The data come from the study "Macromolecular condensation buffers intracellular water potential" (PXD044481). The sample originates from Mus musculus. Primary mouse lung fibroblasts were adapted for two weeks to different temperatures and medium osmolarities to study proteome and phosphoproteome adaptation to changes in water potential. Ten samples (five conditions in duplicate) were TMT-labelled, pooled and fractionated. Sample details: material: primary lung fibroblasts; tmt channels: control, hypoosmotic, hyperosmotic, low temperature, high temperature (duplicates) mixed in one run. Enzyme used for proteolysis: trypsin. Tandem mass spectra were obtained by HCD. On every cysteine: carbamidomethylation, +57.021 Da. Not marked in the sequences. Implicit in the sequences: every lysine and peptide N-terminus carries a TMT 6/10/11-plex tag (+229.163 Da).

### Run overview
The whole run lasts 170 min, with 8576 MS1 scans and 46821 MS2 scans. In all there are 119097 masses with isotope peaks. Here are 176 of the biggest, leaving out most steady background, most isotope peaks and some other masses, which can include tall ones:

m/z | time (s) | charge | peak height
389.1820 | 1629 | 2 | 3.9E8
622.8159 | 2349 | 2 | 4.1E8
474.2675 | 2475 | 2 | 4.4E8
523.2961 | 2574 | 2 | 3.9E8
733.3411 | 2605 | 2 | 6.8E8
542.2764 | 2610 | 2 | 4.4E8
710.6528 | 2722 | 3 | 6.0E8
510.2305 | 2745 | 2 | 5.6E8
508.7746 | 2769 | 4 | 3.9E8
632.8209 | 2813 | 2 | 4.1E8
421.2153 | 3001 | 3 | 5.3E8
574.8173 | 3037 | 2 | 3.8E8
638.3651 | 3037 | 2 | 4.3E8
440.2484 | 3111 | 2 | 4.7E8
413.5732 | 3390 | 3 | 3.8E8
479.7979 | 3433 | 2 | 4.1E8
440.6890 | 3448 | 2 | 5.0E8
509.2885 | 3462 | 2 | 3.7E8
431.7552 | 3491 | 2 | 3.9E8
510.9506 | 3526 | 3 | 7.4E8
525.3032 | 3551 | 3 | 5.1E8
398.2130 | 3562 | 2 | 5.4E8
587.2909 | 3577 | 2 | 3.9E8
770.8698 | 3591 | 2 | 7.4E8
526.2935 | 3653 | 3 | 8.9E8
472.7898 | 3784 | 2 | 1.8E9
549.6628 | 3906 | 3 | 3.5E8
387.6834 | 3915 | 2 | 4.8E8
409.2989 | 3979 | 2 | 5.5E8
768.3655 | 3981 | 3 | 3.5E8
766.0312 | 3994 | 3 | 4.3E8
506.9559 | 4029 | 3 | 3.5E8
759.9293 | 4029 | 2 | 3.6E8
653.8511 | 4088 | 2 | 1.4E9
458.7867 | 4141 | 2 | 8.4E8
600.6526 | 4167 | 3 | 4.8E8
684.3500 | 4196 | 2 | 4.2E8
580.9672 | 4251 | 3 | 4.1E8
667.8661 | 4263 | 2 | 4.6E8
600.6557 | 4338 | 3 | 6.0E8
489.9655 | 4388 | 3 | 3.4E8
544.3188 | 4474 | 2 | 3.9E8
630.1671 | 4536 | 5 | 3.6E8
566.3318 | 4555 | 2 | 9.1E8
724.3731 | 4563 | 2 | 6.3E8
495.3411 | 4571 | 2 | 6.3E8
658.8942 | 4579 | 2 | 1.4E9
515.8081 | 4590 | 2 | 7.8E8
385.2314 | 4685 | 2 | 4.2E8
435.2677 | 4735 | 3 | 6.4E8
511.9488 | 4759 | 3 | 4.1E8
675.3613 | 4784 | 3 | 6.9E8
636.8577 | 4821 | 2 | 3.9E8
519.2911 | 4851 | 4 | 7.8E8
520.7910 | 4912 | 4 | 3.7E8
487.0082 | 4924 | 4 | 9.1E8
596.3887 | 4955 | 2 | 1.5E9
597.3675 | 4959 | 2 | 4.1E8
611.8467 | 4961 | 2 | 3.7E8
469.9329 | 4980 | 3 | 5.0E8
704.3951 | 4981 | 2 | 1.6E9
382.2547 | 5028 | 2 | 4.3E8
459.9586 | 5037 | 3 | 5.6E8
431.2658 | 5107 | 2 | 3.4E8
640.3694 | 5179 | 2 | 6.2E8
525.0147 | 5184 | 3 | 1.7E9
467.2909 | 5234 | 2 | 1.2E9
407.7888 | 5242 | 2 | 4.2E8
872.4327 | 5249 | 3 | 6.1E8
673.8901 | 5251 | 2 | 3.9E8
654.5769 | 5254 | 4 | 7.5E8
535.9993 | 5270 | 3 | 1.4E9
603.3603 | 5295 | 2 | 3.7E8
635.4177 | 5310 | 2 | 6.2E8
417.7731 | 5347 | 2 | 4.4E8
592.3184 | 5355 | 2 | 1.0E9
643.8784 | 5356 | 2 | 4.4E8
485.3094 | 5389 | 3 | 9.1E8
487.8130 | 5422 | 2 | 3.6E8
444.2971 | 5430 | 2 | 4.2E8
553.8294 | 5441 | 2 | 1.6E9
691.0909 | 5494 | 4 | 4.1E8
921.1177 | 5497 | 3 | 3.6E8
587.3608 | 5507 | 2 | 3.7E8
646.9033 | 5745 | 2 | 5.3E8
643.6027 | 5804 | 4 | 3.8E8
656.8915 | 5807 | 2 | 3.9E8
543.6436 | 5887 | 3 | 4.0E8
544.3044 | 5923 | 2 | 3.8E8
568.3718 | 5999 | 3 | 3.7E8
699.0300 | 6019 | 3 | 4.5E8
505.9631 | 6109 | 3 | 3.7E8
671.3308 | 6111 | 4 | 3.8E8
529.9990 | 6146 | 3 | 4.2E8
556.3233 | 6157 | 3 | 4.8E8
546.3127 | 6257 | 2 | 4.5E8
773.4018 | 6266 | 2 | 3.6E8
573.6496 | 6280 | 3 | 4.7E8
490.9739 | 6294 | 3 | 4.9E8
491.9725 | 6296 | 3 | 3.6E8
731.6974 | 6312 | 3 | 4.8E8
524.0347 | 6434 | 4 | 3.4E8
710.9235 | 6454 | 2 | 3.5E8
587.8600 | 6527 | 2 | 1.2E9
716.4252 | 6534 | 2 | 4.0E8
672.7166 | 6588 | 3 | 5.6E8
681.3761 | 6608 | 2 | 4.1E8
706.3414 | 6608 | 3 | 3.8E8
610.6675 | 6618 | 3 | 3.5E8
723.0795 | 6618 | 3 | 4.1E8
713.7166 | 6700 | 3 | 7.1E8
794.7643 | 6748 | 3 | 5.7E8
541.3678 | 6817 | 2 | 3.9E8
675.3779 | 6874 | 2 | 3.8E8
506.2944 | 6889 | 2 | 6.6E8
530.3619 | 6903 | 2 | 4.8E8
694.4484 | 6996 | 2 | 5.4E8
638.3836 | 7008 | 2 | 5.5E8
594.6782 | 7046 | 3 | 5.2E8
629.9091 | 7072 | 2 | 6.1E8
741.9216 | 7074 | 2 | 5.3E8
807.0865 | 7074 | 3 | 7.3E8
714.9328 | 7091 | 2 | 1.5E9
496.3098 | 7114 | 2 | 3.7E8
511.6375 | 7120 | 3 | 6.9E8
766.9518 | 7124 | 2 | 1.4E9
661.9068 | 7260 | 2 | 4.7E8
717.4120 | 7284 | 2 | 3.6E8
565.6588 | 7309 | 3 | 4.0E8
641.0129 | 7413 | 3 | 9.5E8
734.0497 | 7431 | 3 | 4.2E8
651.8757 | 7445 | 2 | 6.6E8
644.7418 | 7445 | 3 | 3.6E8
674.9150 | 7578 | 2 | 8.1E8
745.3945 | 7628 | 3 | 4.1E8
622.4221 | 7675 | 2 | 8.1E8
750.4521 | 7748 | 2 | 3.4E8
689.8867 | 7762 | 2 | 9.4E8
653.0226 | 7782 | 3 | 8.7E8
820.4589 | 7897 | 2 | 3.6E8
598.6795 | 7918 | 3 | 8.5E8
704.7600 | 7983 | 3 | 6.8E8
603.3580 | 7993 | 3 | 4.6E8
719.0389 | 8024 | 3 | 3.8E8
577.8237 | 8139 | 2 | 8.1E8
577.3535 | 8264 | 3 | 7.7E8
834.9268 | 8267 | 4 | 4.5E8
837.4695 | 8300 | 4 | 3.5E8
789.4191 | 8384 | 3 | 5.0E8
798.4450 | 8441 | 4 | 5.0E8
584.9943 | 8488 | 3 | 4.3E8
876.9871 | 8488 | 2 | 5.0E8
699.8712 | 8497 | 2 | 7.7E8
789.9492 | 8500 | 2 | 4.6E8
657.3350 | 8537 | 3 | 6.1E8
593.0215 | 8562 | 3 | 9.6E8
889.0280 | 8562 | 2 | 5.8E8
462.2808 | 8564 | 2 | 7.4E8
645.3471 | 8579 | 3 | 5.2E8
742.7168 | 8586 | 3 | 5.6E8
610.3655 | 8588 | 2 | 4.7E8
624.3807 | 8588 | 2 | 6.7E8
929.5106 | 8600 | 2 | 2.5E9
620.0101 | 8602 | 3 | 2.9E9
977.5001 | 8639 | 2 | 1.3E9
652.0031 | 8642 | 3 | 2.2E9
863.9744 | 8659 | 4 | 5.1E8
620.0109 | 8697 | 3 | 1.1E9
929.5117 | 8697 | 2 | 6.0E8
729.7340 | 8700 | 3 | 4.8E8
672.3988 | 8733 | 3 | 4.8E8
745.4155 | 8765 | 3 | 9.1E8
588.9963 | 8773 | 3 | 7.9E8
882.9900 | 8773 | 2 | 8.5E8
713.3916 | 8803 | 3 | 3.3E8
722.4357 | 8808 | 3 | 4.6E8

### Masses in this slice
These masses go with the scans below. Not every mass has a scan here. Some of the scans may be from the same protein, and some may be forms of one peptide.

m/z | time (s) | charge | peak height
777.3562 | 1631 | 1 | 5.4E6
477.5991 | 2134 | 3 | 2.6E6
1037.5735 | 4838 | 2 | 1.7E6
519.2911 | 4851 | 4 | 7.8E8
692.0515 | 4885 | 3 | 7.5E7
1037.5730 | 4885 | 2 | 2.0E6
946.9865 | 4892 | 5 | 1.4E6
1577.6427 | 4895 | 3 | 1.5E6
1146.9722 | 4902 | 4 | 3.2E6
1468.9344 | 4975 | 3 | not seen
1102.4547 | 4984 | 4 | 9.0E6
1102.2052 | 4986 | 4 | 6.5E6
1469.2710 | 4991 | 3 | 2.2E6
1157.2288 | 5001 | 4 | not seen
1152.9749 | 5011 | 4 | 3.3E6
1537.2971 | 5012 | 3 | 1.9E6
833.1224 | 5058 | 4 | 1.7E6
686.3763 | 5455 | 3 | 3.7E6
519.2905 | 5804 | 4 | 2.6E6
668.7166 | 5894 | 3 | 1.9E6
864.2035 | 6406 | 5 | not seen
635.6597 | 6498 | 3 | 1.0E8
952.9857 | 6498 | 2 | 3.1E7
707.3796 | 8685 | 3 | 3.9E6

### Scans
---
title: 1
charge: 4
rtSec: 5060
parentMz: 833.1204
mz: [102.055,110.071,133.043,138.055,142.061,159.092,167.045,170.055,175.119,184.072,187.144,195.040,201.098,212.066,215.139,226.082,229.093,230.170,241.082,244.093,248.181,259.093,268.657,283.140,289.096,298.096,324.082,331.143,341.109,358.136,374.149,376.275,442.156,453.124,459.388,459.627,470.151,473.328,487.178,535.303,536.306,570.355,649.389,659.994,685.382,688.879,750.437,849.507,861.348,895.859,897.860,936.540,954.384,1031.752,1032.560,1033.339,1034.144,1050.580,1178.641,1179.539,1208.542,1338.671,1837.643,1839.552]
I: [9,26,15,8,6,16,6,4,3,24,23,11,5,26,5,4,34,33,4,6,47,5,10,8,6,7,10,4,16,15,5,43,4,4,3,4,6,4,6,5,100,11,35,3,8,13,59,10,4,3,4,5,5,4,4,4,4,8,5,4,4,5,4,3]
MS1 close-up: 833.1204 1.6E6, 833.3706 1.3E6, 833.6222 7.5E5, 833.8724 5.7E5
Peptide call: NNEEWTVDSCTECHCQNSVTICK
Chance of being right: 90%
Source protein: Thrombospondin-1 (Thbs1, P35441)
Ion assignments:
- 376.275: y1+
- 536.306: y2+
- 268.657: y2++
- 649.389: y3+
- 750.437: y4+
- 849.507: y5+
- 936.540: y6+
- 1050.580: y7+
- 1178.641: y8+
- 1338.671: y9+
- 187.144: int(TI-CO)
- 215.139: int(TI)
- 226.082: int(NE-H2O)
- 241.082: int(EE-H2O)
- 244.093: int(NE)
- 259.093: int(EE)
- 289.096: int(CQ)
- 298.096: int(CH)
- 102.055: E immonium
- 110.071: H immonium
- 133.043: C(cam) immonium
- 159.092: W immonium
- 230.170: whole tag

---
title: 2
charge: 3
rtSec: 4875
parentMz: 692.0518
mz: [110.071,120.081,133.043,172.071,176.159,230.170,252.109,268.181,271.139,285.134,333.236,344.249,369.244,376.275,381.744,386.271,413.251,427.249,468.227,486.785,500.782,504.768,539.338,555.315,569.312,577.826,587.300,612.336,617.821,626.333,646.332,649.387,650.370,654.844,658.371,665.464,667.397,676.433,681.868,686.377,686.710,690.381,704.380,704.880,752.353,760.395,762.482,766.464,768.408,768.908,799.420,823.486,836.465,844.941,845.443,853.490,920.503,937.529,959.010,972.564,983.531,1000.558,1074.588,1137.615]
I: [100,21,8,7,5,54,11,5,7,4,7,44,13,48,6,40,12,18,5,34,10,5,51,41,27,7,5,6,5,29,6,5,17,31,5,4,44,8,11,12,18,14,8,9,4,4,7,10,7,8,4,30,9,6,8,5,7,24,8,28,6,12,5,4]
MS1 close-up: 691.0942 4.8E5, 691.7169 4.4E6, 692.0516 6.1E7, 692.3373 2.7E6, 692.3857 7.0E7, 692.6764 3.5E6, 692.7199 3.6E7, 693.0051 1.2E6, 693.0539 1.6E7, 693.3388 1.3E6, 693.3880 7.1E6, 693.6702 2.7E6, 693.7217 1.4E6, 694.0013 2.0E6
Peptide call: RPPLCFHNGVQYK
Chance of being right: 99%
Source protein: Thrombospondin-1 (Thbs1, P35441)
Ion assignments:
- 376.275: y1+
- 539.338: y2+
- 667.397: y3+
- 766.464: y4+
- 823.486: y5+
- 937.529: y6+
- 1074.588: y7+
- 844.941: y12++
- 386.271: b1+
- 853.490: b5+
- 427.249: b5++
- 1000.558: b6+
- 500.782: b6++
- 1137.615: b7+
- 569.312: b7++
- 626.333: b8++
- 654.844: b9++
- 704.380: b10++
- 768.408: b11++
- 649.387: y3-H2O+
- 650.370: y3-NH3+
- 920.503: y6-NH3+
- 676.433: b4-NH3+
- 836.465: b5-NH3+
- 983.531: b6-NH3+
- 617.821: b8-NH3++
- 646.332: b9-NH3++
- 972.564: a6+
- 686.377: prec-NH3+++
- 172.071: int(NG)
- 252.109: int(HN)
- 271.139: int(NGV)
- 285.134: int(FH)
- 468.227: int(PPLC)
- 752.353: int(PPLCFH)
- 110.071: H immonium
- 120.081: F immonium
- 133.043: C(cam) immonium
- 230.170: whole tag
- 686.710: prec-NH3+++ M+1
- 704.880: b10++ M+1
- 768.908: b11++ M+1
- 845.443: y12++ M+1

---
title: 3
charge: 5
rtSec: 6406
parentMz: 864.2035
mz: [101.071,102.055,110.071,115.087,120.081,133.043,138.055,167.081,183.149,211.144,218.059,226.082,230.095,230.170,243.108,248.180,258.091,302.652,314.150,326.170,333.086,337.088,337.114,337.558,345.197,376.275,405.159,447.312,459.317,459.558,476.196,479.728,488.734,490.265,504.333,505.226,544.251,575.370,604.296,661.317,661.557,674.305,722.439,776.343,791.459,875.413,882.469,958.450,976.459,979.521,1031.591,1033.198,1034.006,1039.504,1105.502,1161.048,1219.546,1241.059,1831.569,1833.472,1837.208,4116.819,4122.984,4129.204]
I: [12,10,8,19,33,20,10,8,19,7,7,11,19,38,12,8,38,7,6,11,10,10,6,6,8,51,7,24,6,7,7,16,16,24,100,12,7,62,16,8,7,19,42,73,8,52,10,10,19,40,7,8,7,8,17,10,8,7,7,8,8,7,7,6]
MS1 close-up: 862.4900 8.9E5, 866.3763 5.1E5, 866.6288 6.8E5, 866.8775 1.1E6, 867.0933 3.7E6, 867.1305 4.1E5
Peptide call: DCVGDVTENQVCNKQDCPIDGCLSN[Deamidated]PCFAGAK
Chance of being right: 75%
Alternative assignments: DCVGDVTENQVCNKQDCPIDGCLSNPCFAGAK at M+1 [10%]
Source protein: Thrombospondin-1 (Thbs1, P35441)
Ion assignments for the leading candidate:
- 376.275: y1+
- 447.312: y2+
- 504.333: y3+
- 575.370: y4+
- 722.439: y5+
- 882.469: y6+
- 979.521: y7+
- 490.265: y7++
- 345.197: b1+
- 505.226: b2+
- 604.296: b3+
- 661.317: b4+
- 776.343: b5+
- 875.413: b6+
- 976.459: b7+
- 1105.502: b8+
- 1219.546: b9+
- 1039.504: b14++
- 1161.048: b16++
- 1241.059: b17++
- 958.450: b7-H2O+
- 183.149: int(PI-CO)
- 211.144: int(PI)
- 218.059: int(GC)
- 230.095: int(CP-CO)
- 243.108: int(NQ)
- 258.091: int(CP)
- 326.170: int(PID)
- 333.086: int(DGC)
- 405.159: int(PCF)
- 476.196: int(PCFA)
- 101.071: Q immonium
- 102.055: E immonium
- 120.081: F immonium
- 133.043: C(cam) immonium
- 230.170: whole tag

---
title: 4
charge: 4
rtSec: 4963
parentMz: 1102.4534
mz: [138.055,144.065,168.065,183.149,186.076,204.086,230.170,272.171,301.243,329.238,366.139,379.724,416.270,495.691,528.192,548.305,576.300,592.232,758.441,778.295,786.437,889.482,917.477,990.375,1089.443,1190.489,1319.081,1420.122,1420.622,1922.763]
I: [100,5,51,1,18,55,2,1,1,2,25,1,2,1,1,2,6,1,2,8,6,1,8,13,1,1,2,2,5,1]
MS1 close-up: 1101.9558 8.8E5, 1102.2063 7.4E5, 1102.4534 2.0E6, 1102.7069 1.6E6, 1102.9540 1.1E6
Peptide call: no reliable match

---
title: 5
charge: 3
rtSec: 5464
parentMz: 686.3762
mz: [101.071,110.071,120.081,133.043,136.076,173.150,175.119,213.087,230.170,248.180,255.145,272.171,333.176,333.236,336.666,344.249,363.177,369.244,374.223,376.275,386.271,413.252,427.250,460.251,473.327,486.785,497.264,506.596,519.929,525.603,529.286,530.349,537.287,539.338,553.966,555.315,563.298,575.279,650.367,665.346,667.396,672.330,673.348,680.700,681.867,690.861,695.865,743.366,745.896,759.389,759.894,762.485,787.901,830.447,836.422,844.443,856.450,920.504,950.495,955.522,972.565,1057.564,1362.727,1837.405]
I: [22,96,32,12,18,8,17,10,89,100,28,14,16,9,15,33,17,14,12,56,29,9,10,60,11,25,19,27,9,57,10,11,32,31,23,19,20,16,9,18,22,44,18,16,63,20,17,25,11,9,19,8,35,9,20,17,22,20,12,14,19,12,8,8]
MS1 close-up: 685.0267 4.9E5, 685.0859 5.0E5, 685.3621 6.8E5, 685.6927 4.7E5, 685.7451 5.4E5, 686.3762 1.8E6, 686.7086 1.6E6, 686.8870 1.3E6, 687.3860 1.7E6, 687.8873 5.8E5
Relative to scan 2, this peptide measures about 17.03 Da lighter. The peaks in common include scan 2's b1+, b5++, y1+, y2+ and y3+. Moved by the same mass, divided by the ion's charge: scan 2's b10++ to 695.865, b11++ to 759.894, y6+ to 920.504, y7+ to 1057.564, y12++ to 836.422.
Peptide call: RPPLCFHN[Ammonia-loss]GVQYK
Chance of being right: 75%
Alternative assignments: none of these [25%]
Source protein: Thrombospondin-1 (Thbs1, P35441), if the peptide is right
Ion assignments:
- 376.275: y1+
- 539.338: y2+
- 667.396: y3+
- 920.504: y6+
- 1057.564: y7+
- 529.286: y7++
- 787.901: y11++
- 525.603: y11+++
- 836.422: y12++
- 386.271: b1+
- 427.250: b5++
- 695.865: b10++
- 759.894: b11++
- 650.367: y3-NH3+
- 680.700: prec-NH3+++
- 101.071: Q immonium
- 110.071: H immonium
- 120.081: F immonium
- 133.043: C(cam) immonium
- 136.076: Y immonium
- 230.170: whole tag

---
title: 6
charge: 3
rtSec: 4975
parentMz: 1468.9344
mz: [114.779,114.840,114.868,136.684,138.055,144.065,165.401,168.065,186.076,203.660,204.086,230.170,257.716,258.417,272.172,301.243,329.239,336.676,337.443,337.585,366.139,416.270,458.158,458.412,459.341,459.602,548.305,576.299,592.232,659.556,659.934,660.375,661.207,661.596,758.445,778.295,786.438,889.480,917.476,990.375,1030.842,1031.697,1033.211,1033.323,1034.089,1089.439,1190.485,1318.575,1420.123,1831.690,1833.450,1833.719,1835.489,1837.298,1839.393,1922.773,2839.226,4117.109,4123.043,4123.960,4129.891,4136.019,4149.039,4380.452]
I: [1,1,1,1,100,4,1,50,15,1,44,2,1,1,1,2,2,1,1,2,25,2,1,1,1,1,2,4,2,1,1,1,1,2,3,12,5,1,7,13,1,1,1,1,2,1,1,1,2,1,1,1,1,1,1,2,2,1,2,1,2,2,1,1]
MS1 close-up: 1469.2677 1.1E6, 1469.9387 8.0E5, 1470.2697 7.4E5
Peptide call: VSCPIMPCSNATVPDGECCPR, glycosylated (about 1769 Da of glycan, composition uncertain)
Chance of being right: 90%
Source protein: Thrombospondin-1 (Thbs1, P35441)
Ion assignments:
- 272.172: y2+
- 592.232: y4+
- 778.295: y6+
- 990.375: y8+
- 1089.439: y9+
- 1190.485: y10+
- 329.239: b1+
- 416.270: b2+
- 576.299: b3+
- 786.438: b5+
- 917.476: b6+
- 301.243: a1+
- 548.305: a3+
- 758.445: a5+
- 889.480: a6+
- 138.055: oxonium HexNAc fragment
- 144.065: oxonium HexNAc fragment
- 168.065: oxonium HexNAc-2H2O
- 186.076: oxonium HexNAc-H2O
- 204.086: oxonium HexNAc
- 366.139: oxonium HexHexNAc
- 1318.575: Y0++
- 1420.123: Y1++
- 2839.226: Y1+
- 230.170: whole tag

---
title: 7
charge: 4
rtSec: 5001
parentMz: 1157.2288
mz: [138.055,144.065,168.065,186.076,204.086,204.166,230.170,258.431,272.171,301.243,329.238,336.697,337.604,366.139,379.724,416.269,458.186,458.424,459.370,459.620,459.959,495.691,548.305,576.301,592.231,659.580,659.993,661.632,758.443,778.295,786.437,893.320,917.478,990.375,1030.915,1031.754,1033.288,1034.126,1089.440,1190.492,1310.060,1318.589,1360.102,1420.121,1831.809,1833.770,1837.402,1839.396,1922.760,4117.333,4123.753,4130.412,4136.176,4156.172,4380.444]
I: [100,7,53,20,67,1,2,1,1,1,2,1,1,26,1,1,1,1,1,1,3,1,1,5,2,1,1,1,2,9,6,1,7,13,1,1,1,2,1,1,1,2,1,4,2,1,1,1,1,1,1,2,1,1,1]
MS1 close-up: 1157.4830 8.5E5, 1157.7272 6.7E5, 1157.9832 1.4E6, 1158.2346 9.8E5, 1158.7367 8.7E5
Peptide call: VSCPIMPCSN[Glycan:HexNAc5Hex6]ATVPDGECCPR at M+2
Chance of being right: 90%
Source protein: Thrombospondin-1 (Thbs1, P35441)
Ion assignments:
- 272.171: y2+
- 592.231: y4+
- 778.295: y6+
- 893.320: y7+
- 990.375: y8+
- 495.691: y8++
- 1089.440: y9+
- 1190.492: y10+
- 329.238: b1+
- 416.269: b2+
- 576.301: b3+
- 786.437: b5+
- 917.478: b6+
- 301.243: a1+
- 548.305: a3+
- 758.443: a5+
- 138.055: oxonium HexNAc fragment
- 144.065: oxonium HexNAc fragment
- 168.065: oxonium HexNAc-2H2O
- 186.076: oxonium HexNAc-H2O
- 204.086: oxonium HexNAc
- 366.139: oxonium HexHexNAc
- 1318.589: Y0++
- 1420.121: Y1++
- 230.170: whole tag

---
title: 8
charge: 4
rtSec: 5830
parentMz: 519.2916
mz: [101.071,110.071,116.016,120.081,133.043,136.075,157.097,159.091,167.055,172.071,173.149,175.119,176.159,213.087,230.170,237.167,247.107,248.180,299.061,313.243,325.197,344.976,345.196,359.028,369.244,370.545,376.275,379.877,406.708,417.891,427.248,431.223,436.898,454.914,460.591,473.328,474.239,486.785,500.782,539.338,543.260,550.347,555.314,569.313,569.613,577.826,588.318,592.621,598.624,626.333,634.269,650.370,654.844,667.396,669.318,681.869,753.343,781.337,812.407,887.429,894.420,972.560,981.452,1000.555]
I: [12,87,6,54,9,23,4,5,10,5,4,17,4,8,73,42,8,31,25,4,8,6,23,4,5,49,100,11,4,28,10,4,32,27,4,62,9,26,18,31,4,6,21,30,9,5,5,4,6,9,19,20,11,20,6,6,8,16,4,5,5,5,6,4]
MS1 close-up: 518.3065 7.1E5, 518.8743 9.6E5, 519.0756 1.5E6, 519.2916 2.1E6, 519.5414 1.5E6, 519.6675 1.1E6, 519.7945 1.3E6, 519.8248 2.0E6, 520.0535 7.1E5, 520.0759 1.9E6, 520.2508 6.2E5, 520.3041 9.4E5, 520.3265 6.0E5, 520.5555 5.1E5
The same neutral mass as scan 2, at another charge, but 16 min later. Recurring here: that scan's b6+, b6++, b7++, b8++, b9++, y1+, y2+ and y3+.
Peptide call: RPPLCFHNGVQYK
Chance of being right: 99%
Source protein: Thrombospondin-1 (Thbs1, P35441)
Ion assignments:
- 376.275: y1+
- 539.338: y2+
- 667.396: y3+
- 427.248: b5++
- 1000.555: b6+
- 500.782: b6++
- 569.313: b7++
- 379.877: b7+++
- 626.333: b8++
- 417.891: b8+++
- 654.844: b9++
- 436.898: b9+++
- 650.370: y3-NH3+
- 972.560: a6+
- 157.097: int(GV)
- 172.071: int(NG)
- 101.071: Q immonium
- 110.071: H immonium
- 120.081: F immonium
- 133.043: C(cam) immonium
- 136.075: Y immonium
- 230.170: whole tag

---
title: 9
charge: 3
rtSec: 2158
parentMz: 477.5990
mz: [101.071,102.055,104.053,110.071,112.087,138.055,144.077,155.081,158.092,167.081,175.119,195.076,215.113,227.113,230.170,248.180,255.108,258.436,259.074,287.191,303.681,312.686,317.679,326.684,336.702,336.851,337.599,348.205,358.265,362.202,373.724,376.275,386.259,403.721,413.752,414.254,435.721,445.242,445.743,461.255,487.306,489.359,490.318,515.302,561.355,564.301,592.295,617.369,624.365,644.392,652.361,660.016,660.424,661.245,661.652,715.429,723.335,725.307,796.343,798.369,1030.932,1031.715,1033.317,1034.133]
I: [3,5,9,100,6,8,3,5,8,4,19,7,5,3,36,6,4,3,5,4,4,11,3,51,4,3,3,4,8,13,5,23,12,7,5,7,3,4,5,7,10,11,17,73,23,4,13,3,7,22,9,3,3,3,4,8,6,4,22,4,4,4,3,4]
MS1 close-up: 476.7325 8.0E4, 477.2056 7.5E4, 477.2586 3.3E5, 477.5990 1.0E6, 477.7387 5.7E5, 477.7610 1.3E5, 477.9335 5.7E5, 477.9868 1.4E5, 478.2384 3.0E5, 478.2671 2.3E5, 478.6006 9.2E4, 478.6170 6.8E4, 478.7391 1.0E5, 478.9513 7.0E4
Peptide call: GVEHAM[Oxidation]ANK
Chance of being right: 99%
Source protein: Thrombospondin-1 (Thbs1, P35441)
Ion assignments:
- 376.275: y1+
- 490.318: y2+
- 561.355: y3+
- 287.191: b1+
- 386.259: b2+
- 515.302: b3+
- 652.361: b4+
- 326.684: b4++
- 362.202: b5++
- 435.721: b6++
- 644.392: y4-CH4SO+
- 715.429: y5-CH4SO+
- 317.679: b4-H2O++
- 358.265: a2+
- 487.306: a3+
- 624.365: a4+
- 102.055: E immonium
- 104.053: M immonium
- 110.071: H immonium
- 230.170: whole tag

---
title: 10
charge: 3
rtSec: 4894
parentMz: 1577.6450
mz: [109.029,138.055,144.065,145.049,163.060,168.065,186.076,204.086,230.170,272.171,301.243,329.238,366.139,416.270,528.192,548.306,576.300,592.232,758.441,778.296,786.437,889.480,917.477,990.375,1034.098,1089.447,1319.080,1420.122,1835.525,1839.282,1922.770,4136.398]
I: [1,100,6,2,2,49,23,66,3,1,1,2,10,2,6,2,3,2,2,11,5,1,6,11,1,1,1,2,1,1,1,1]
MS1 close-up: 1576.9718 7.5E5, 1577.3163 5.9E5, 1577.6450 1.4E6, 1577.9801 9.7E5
Peptide call: unknown

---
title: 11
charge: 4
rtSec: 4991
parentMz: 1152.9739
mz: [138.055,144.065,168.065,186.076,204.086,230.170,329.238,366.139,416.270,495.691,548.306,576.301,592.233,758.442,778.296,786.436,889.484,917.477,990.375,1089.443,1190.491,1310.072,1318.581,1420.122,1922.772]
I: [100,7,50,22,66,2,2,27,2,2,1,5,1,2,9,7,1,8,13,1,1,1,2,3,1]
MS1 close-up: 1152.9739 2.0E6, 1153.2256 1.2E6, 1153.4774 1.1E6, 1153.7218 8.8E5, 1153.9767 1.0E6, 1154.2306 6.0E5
Peptide call: VSCPIMPCSNATVPDGECCPR plus an N-glycan near 1972 Da; its composition is open, taking the precursor as the M+1 isotope peak
Chance of being right: 90%
Source protein: Thrombospondin-1 (Thbs1, P35441)
Ion assignments:
- 592.233: y4+
- 778.296: y6+
- 990.375: y8+
- 495.691: y8++
- 1089.443: y9+
- 1190.491: y10+
- 329.238: b1+
- 416.270: b2+
- 576.301: b3+
- 786.436: b5+
- 917.477: b6+
- 548.306: a3+
- 758.442: a5+
- 889.484: a6+
- 138.055: oxonium HexNAc fragment
- 144.065: oxonium HexNAc fragment
- 168.065: oxonium HexNAc-2H2O
- 186.076: oxonium HexNAc-H2O
- 204.086: oxonium HexNAc
- 366.139: oxonium HexHexNAc
- 1318.581: Y0++
- 1420.122: Y1++
- 230.170: whole tag

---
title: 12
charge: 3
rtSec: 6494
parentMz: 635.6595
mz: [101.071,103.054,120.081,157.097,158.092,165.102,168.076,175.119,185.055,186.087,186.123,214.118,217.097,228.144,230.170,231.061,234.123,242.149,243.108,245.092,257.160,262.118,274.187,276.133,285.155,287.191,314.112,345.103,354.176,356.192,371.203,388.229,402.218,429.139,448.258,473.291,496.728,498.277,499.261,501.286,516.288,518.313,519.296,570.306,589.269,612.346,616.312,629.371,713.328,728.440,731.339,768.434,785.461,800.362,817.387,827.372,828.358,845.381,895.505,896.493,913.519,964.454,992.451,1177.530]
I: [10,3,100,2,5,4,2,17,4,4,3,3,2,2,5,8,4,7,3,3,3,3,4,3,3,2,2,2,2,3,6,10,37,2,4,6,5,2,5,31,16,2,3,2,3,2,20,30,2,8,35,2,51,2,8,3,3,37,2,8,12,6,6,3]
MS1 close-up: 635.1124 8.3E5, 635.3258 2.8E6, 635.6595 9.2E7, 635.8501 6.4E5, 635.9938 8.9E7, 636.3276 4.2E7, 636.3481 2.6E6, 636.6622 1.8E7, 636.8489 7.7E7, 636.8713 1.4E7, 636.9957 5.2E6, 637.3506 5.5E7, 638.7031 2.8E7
Peptide call: GDVN[Deamidated]DNFQGVLQNVR
Chance of being right: 99%
Source protein: Thrombospondin-1 (Thbs1, P35441)
Ion assignments:
- 175.119: y1+
- 274.187: y2+
- 388.229: y3+
- 516.288: y4+
- 629.371: y5+
- 728.440: y6+
- 785.461: y7+
- 913.519: y8+
- 287.191: b1+
- 402.218: b2+
- 501.286: b3+
- 616.312: b4+
- 731.339: b5+
- 845.381: b6+
- 992.451: b7+
- 1177.530: b9+
- 158.092: y1-NH3+
- 257.160: y2-NH3+
- 371.203: y3-NH3+
- 498.277: y4-H2O+
- 499.261: y4-NH3+
- 612.346: y5-NH3+
- 768.434: y7-NH3+
- 896.493: y8-NH3+
- 713.328: b5-H2O+
- 827.372: b6-H2O+
- 828.358: b6-NH3+
- 473.291: a3+
- 817.387: a6+
- 964.454: a7+
- 157.097: int(GV)
- 186.087: int(QG)
- 186.123: int(NV-CO)
- 214.118: int(NV)
- 231.061: int(N[Deamidated]D)
- 234.123: int(NF-CO)
- 242.149: int(LQ)
- 243.108: int(QN)
- 262.118: int(NF)
- 276.133: int(FQ)
- 285.155: int(QGV)
- 345.103: int(N[Deamidated]DN)
- 356.192: int(LQN)
- 101.071: Q immonium
- 120.081: F immonium
- 230.170: whole tag

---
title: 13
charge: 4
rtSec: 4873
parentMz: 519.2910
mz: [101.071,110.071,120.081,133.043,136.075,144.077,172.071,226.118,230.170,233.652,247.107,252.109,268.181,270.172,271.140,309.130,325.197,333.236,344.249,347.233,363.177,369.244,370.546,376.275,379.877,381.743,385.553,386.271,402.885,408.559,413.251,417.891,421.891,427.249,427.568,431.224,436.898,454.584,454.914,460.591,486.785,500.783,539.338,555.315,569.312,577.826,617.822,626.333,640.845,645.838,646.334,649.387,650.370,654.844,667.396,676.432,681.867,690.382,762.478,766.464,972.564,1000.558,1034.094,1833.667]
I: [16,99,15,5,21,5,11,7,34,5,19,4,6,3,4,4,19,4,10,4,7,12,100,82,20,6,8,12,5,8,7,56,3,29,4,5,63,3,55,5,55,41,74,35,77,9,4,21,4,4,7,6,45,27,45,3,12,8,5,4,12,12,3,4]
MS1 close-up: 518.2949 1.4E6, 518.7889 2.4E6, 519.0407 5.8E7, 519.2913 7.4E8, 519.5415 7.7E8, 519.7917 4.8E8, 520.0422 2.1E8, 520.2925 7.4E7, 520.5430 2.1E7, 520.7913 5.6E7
The same neutral mass as scan 2, in a different charge state and at about the same time. Recurring here: that scan's b6++, b7++, b8++, b9++, y1+, y2+, y3+ and y4+.
Peptide call: RPPLCFHNGVQYK
Chance of being right: 99%
Source protein: Thrombospondin-1 (Thbs1, P35441)
Ion assignments:
- 376.275: y1+
- 539.338: y2+
- 270.172: y2++
- 667.396: y3+
- 766.464: y4+
- 386.271: b1+
- 347.233: b4++
- 427.249: b5++
- 1000.558: b6+
- 500.783: b6++
- 569.312: b7++
- 379.877: b7+++
- 626.333: b8++
- 417.891: b8+++
- 654.844: b9++
- 436.898: b9+++
- 649.387: y3-H2O+
- 650.370: y3-NH3+
- 233.652: b2-NH3++
- 676.432: b4-NH3+
- 617.822: b8-NH3++
- 645.838: b9-H2O++
- 646.334: b9-NH3++
- 972.564: a6+
- 144.077: int(NG-CO)
- 172.071: int(NG)
- 252.109: int(HN)
- 271.140: int(NGV)
- 309.130: int(HNG)
- 101.071: Q immonium
- 110.071: H immonium
- 120.081: F immonium
- 133.043: C(cam) immonium
- 136.075: Y immonium
- 230.170: whole tag

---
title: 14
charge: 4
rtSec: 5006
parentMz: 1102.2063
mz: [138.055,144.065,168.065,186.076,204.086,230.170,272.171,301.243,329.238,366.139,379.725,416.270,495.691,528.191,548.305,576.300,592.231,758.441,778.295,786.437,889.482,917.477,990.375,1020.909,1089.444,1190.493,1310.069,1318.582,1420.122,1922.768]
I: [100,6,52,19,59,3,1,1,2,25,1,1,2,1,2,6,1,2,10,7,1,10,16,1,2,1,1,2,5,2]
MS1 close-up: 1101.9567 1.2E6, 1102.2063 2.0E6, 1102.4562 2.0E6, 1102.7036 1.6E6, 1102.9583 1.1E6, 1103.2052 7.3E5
Peptide call: VSCPIMPCSNATVPDGECCPR, glycosylated (about 1769 Da of glycan, composition uncertain), taking the precursor as the M+1 isotope peak
Chance of being right: 90%
Source protein: Thrombospondin-1 (Thbs1, P35441)
Ion assignments:
- 272.171: y2+
- 592.231: y4+
- 778.295: y6+
- 990.375: y8+
- 495.691: y8++
- 1089.444: y9+
- 1190.493: y10+
- 329.238: b1+
- 416.270: b2+
- 576.300: b3+
- 786.437: b5+
- 917.477: b6+
- 301.243: a1+
- 548.305: a3+
- 758.441: a5+
- 889.482: a6+
- 138.055: oxonium HexNAc fragment
- 144.065: oxonium HexNAc fragment
- 168.065: oxonium HexNAc-2H2O
- 186.076: oxonium HexNAc-H2O
- 204.086: oxonium HexNAc
- 366.139: oxonium HexHexNAc
- 528.191: oxonium Hex2HexNAc
- 1318.582: Y0++
- 1420.122: Y1++
- 230.170: whole tag

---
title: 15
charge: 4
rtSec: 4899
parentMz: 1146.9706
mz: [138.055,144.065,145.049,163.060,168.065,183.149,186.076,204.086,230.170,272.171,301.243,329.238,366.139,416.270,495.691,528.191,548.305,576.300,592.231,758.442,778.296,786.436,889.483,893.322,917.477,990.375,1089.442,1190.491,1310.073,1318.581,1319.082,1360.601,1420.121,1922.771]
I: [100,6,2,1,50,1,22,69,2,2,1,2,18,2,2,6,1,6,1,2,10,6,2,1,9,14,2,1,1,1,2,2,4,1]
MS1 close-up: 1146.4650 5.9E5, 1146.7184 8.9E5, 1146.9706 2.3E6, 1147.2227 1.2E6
Peptide call: VSCPIMPCSN[Glycan:HexNAc4Hex7]ATVPDGECCPR at M+2
Chance of being right: 90%
Source protein: Thrombospondin-1 (Thbs1, P35441)
Ion assignments:
- 272.171: y2+
- 592.231: y4+
- 778.296: y6+
- 893.322: y7+
- 990.375: y8+
- 495.691: y8++
- 1089.442: y9+
- 1190.491: y10+
- 329.238: b1+
- 416.270: b2+
- 576.300: b3+
- 786.436: b5+
- 917.477: b6+
- 301.243: a1+
- 548.305: a3+
- 758.442: a5+
- 889.483: a6+
- 138.055: oxonium HexNAc fragment
- 144.065: oxonium HexNAc fragment
- 168.065: oxonium HexNAc-2H2O
- 186.076: oxonium HexNAc-H2O
- 204.086: oxonium HexNAc
- 366.139: oxonium HexHexNAc
- 528.191: oxonium Hex2HexNAc
- 1318.581: Y0++
- 1420.121: Y1++
- 230.170: whole tag
- 1319.082: Y0++ M+1

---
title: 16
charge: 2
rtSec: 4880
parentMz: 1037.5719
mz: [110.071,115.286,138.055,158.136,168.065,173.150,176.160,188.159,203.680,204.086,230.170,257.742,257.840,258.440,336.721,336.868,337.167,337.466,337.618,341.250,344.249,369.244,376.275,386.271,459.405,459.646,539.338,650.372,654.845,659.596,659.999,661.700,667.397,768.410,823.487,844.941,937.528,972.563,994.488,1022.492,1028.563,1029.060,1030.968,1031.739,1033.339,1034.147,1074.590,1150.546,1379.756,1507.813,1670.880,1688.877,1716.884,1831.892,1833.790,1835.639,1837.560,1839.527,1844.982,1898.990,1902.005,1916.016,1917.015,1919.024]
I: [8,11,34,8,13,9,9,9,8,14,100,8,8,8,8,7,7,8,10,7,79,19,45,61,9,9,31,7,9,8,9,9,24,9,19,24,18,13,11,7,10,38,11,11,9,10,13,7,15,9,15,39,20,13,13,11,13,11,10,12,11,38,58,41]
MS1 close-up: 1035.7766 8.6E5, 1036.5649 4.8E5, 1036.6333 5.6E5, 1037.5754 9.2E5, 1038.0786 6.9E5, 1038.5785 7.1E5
Same neutral mass as scan 2, at another charge and at about the same time. Recurring here: that scan's b11++, y1+, y2+, y3+, y5+, y6+, y7+ and y12++.
Peptide call: RPPLCFHNGVQYK
Chance of being right: 99%
Source protein: Thrombospondin-1 (Thbs1, P35441)
Ion assignments:
- 376.275: y1+
- 539.338: y2+
- 667.397: y3+
- 823.487: y5+
- 937.528: y6+
- 1074.590: y7+
- 1688.877: y12+
- 844.941: y12++
- 386.271: b1+
- 654.845: b9++
- 768.410: b11++
- 650.372: y3-NH3+
- 1028.563: prec-H2O++
- 1029.060: prec-NH3++
- 110.071: H immonium
- 230.170: whole tag

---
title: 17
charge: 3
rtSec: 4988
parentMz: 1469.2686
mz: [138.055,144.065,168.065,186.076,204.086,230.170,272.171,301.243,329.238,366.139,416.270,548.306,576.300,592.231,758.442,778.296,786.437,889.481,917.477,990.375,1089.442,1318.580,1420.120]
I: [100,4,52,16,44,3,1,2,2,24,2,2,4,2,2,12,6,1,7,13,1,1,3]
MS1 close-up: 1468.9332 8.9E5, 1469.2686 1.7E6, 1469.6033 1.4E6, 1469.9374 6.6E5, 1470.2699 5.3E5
Peptide call: VSCPIMPCSNATVPDGECCPR with an N-glycan of about 1769 Da, composition not settled, taking the precursor as the M+1 isotope peak
Chance of being right: 90%
Source protein: Thrombospondin-1 (Thbs1, P35441)
Ion assignments:
- 272.171: y2+
- 592.231: y4+
- 778.296: y6+
- 990.375: y8+
- 1089.442: y9+
- 329.238: b1+
- 416.270: b2+
- 576.300: b3+
- 786.437: b5+
- 917.477: b6+
- 301.243: a1+
- 548.306: a3+
- 758.442: a5+
- 889.481: a6+
- 138.055: oxonium HexNAc fragment
- 144.065: oxonium HexNAc fragment
- 168.065: oxonium HexNAc-2H2O
- 186.076: oxonium HexNAc-H2O
- 204.086: oxonium HexNAc
- 366.139: oxonium HexHexNAc
- 1318.580: Y0++
- 1420.120: Y1++
- 230.170: whole tag

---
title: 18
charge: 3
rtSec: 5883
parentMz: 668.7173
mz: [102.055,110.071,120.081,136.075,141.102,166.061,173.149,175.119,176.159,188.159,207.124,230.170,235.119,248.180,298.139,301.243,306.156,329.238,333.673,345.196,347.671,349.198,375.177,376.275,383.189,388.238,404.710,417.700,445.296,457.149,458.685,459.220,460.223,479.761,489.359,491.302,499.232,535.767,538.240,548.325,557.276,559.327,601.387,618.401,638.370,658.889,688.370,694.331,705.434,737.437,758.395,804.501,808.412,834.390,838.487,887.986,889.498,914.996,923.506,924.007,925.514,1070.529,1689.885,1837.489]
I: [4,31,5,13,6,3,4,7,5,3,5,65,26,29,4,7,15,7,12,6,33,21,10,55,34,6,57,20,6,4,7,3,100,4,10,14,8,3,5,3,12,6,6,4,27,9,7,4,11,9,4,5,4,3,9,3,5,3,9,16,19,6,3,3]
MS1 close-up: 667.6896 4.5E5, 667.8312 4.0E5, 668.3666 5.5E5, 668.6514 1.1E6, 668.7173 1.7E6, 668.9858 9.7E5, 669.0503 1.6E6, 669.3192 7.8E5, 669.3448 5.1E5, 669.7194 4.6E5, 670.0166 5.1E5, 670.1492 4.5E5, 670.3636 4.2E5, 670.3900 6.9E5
Peptide call: VTEENRELVSELK
Chance of being right: 99%
Source protein: Thrombospondin-1 (Thbs1, P35441)
Ion assignments:
- 376.275: y1+
- 489.359: y2+
- 618.401: y3+
- 705.434: y4+
- 804.501: y5+
- 658.889: y9++
- 329.238: b1+
- 559.327: b3+
- 688.370: b4+
- 479.761: b6++
- 758.395: b11++
- 1070.529: b7-NH3+
- 535.767: b7-NH3++
- 301.243: a1+
- 102.055: E immonium
- 230.170: whole tag

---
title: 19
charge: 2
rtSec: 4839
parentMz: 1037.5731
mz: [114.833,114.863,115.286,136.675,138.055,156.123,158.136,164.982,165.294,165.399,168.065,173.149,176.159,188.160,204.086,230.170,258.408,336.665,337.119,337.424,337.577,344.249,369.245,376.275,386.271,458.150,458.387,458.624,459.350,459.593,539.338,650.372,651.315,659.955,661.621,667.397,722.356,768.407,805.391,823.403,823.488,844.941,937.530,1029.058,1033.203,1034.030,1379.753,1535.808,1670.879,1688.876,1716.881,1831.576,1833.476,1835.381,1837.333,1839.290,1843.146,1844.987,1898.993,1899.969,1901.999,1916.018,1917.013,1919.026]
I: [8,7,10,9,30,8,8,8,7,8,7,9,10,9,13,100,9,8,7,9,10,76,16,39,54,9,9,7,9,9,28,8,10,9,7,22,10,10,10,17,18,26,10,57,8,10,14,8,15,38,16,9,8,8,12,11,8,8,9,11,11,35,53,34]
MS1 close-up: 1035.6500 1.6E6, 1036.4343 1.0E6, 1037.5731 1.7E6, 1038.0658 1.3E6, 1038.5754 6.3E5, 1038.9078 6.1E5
The same neutral mass as scan 2, in a different charge state. The peaks in common include scan 2's b1+, b11++, y1+, y2+, y3+, y5+, y6+ and y12++.
Peptide call: RPPLCFHNGVQYK
Chance of being right: 99%
Source protein: Thrombospondin-1 (Thbs1, P35441)
Ion assignments:
- 376.275: y1+
- 539.338: y2+
- 667.397: y3+
- 823.488: y5+
- 937.530: y6+
- 1688.876: y12+
- 844.941: y12++
- 386.271: b1+
- 1535.808: b11+
- 768.407: b11++
- 650.372: y3-NH3+
- 1029.058: prec-NH3++
- 230.170: whole tag

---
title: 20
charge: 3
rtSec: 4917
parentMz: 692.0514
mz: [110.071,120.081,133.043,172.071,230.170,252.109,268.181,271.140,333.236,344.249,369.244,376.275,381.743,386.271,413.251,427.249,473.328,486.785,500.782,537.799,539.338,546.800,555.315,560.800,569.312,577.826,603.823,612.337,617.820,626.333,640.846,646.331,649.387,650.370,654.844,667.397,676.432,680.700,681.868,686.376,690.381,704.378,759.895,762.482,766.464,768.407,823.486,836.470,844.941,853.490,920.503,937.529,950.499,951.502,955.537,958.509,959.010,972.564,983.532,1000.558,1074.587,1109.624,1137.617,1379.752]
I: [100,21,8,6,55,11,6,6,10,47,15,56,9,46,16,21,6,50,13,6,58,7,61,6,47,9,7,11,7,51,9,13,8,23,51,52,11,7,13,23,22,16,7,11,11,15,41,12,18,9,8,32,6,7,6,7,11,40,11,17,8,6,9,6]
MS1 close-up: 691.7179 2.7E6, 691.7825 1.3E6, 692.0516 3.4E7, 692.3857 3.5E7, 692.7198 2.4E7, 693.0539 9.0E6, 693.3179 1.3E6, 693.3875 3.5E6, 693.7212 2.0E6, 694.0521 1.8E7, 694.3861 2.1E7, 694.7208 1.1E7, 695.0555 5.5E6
The same neutral mass as scan 19, at another charge. Recurring here: scan 19's b1+, b11++, y1+, y2+, y3+, y5+, y6+ and y12++.
Peptide call: RPPLCFHNGVQYK
Chance of being right: 99%
Source protein: Thrombospondin-1 (Thbs1, P35441)
Ion assignments:
- 376.275: y1+
- 539.338: y2+
- 667.397: y3+
- 766.464: y4+
- 823.486: y5+
- 937.529: y6+
- 1074.587: y7+
- 537.799: y7++
- 844.941: y12++
- 386.271: b1+
- 853.490: b5+
- 427.249: b5++
- 1000.558: b6+
- 500.782: b6++
- 1137.617: b7+
- 569.312: b7++
- 626.333: b8++
- 654.844: b9++
- 704.378: b10++
- 768.407: b11++
- 649.387: y3-H2O+
- 650.370: y3-NH3+
- 920.503: y6-NH3+
- 676.432: b4-NH3+
- 836.470: b5-NH3+
- 983.532: b6-NH3+
- 560.800: b7-NH3++
- 617.820: b8-NH3++
- 646.331: b9-NH3++
- 759.895: b11-NH3++
- 972.564: a6+
- 1109.624: a7+
- 686.376: prec-NH3+++
- 172.071: int(NG)
- 252.109: int(HN)
- 271.140: int(NGV)
- 110.071: H immonium
- 120.081: F immonium
- 133.043: C(cam) immonium
- 230.170: whole tag

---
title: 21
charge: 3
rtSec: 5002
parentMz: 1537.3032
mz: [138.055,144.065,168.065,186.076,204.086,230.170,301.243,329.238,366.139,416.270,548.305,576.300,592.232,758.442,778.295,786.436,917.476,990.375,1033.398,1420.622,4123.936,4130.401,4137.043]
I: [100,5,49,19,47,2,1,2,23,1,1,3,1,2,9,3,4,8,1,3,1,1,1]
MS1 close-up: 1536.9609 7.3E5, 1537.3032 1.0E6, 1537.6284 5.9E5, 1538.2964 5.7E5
Peptide call: none found

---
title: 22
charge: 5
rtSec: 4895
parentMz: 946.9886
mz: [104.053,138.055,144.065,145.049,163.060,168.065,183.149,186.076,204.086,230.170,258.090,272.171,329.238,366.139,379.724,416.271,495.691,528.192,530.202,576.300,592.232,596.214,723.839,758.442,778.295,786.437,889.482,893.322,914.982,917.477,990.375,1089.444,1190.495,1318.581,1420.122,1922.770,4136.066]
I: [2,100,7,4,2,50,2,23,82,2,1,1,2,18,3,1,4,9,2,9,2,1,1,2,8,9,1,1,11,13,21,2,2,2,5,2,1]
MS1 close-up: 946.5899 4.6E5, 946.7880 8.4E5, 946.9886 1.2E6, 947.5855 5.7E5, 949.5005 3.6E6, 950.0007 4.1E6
Peptide call: VSCPIMPCSNATVPDGECCPR, glycosylated (about 2093 Da of glycan, composition uncertain), taking the precursor as the M+2 isotope peak
Chance of being right: 90%
Source protein: Thrombospondin-1 (Thbs1, P35441)
Ion assignments:
- 272.171: y2+
- 592.232: y4+
- 778.295: y6+
- 893.322: y7+
- 990.375: y8+
- 495.691: y8++
- 1089.444: y9+
- 1190.495: y10+
- 329.238: b1+
- 416.271: b2+
- 576.300: b3+
- 786.437: b5+
- 917.477: b6+
- 758.442: a5+
- 889.482: a6+
- 138.055: oxonium HexNAc fragment
- 144.065: oxonium HexNAc fragment
- 168.065: oxonium HexNAc-2H2O
- 186.076: oxonium HexNAc-H2O
- 204.086: oxonium HexNAc
- 366.139: oxonium HexHexNAc
- 528.192: oxonium Hex2HexNAc
- 1318.581: Y0++
- 1420.122: Y1++
- 258.090: int(CP)
- 530.202: int(PCSNA)
- 104.053: M immonium
- 230.170: whole tag

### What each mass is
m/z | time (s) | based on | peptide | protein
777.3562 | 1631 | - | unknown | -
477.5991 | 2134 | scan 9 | GVEHAM[Oxidation]ANK | Thbs1
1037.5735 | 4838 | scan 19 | RPPLCFHNGVQYK | Thbs1
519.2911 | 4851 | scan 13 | RPPLCFHNGVQYK | Thbs1
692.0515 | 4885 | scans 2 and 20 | RPPLCFHNGVQYK | Thbs1
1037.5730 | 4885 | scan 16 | RPPLCFHNGVQYK | Thbs1
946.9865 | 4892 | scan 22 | VSCPIMPCSNATVPDGECCPR with an N-glycan of about 2093 Da, composition not settled, taking the precursor as the M+2 isotope peak | Thbs1
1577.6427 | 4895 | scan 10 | unknown | -
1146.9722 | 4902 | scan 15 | VSCPIMPCSN[Glycan:HexNAc4Hex7]ATVPDGECCPR at M+2 | Thbs1
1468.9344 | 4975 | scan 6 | VSCPIMPCSNATVPDGECCPR, glycosylated (about 1769 Da of glycan, composition uncertain) | Thbs1
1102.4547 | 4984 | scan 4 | unknown | -
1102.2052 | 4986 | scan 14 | VSCPIMPCSNATVPDGECCPR, glycosylated (about 1769 Da of glycan, composition uncertain), taking the precursor as the M+1 isotope peak | Thbs1
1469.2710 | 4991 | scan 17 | VSCPIMPCSNATVPDGECCPR, glycosylated (about 1769 Da of glycan, composition uncertain), taking the precursor as the M+1 isotope peak | Thbs1
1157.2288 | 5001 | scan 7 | VSCPIMPCSN[Glycan:HexNAc5Hex6]ATVPDGECCPR at M+2 | Thbs1
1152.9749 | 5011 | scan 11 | VSCPIMPCSNATVPDGECCPR plus an N-glycan near 1972 Da; its composition is open, taking the precursor as the M+1 isotope peak | Thbs1
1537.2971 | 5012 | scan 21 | unknown | -
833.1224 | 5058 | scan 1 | NNEEWTVDSCTECHCQNSVTICK | Thbs1
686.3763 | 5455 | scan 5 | RPPLCFHN[Ammonia-loss]GVQYK (uncertain) | Thbs1, if the peptide is right
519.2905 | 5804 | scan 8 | RPPLCFHNGVQYK | Thbs1
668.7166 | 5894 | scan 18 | VTEENRELVSELK | Thbs1
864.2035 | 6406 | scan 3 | DCVGDVTENQVCNKQDCPIDGCLSN[Deamidated]PCFAGAK (uncertain) | Thbs1
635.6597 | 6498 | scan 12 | GDVN[Deamidated]DNFQGVLQNVR | Thbs1
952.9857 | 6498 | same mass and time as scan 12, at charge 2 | GDVN[Deamidated]DNFQGVLQNVR | Thbs1
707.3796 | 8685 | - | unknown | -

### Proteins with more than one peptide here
- Scans 1, 2, 3, 6, 7, 8, 9, 11, 12, 13, 14, 15, 16, 17, 18, 19, 20 and 22: 7 peptides of Thrombospondin-1 (Thbs1, P35441). These scans cover residues 202-216, 301-349, 351-371, 530-561 and 633-641 of its 1170 residues. Scan 5 may belong here too.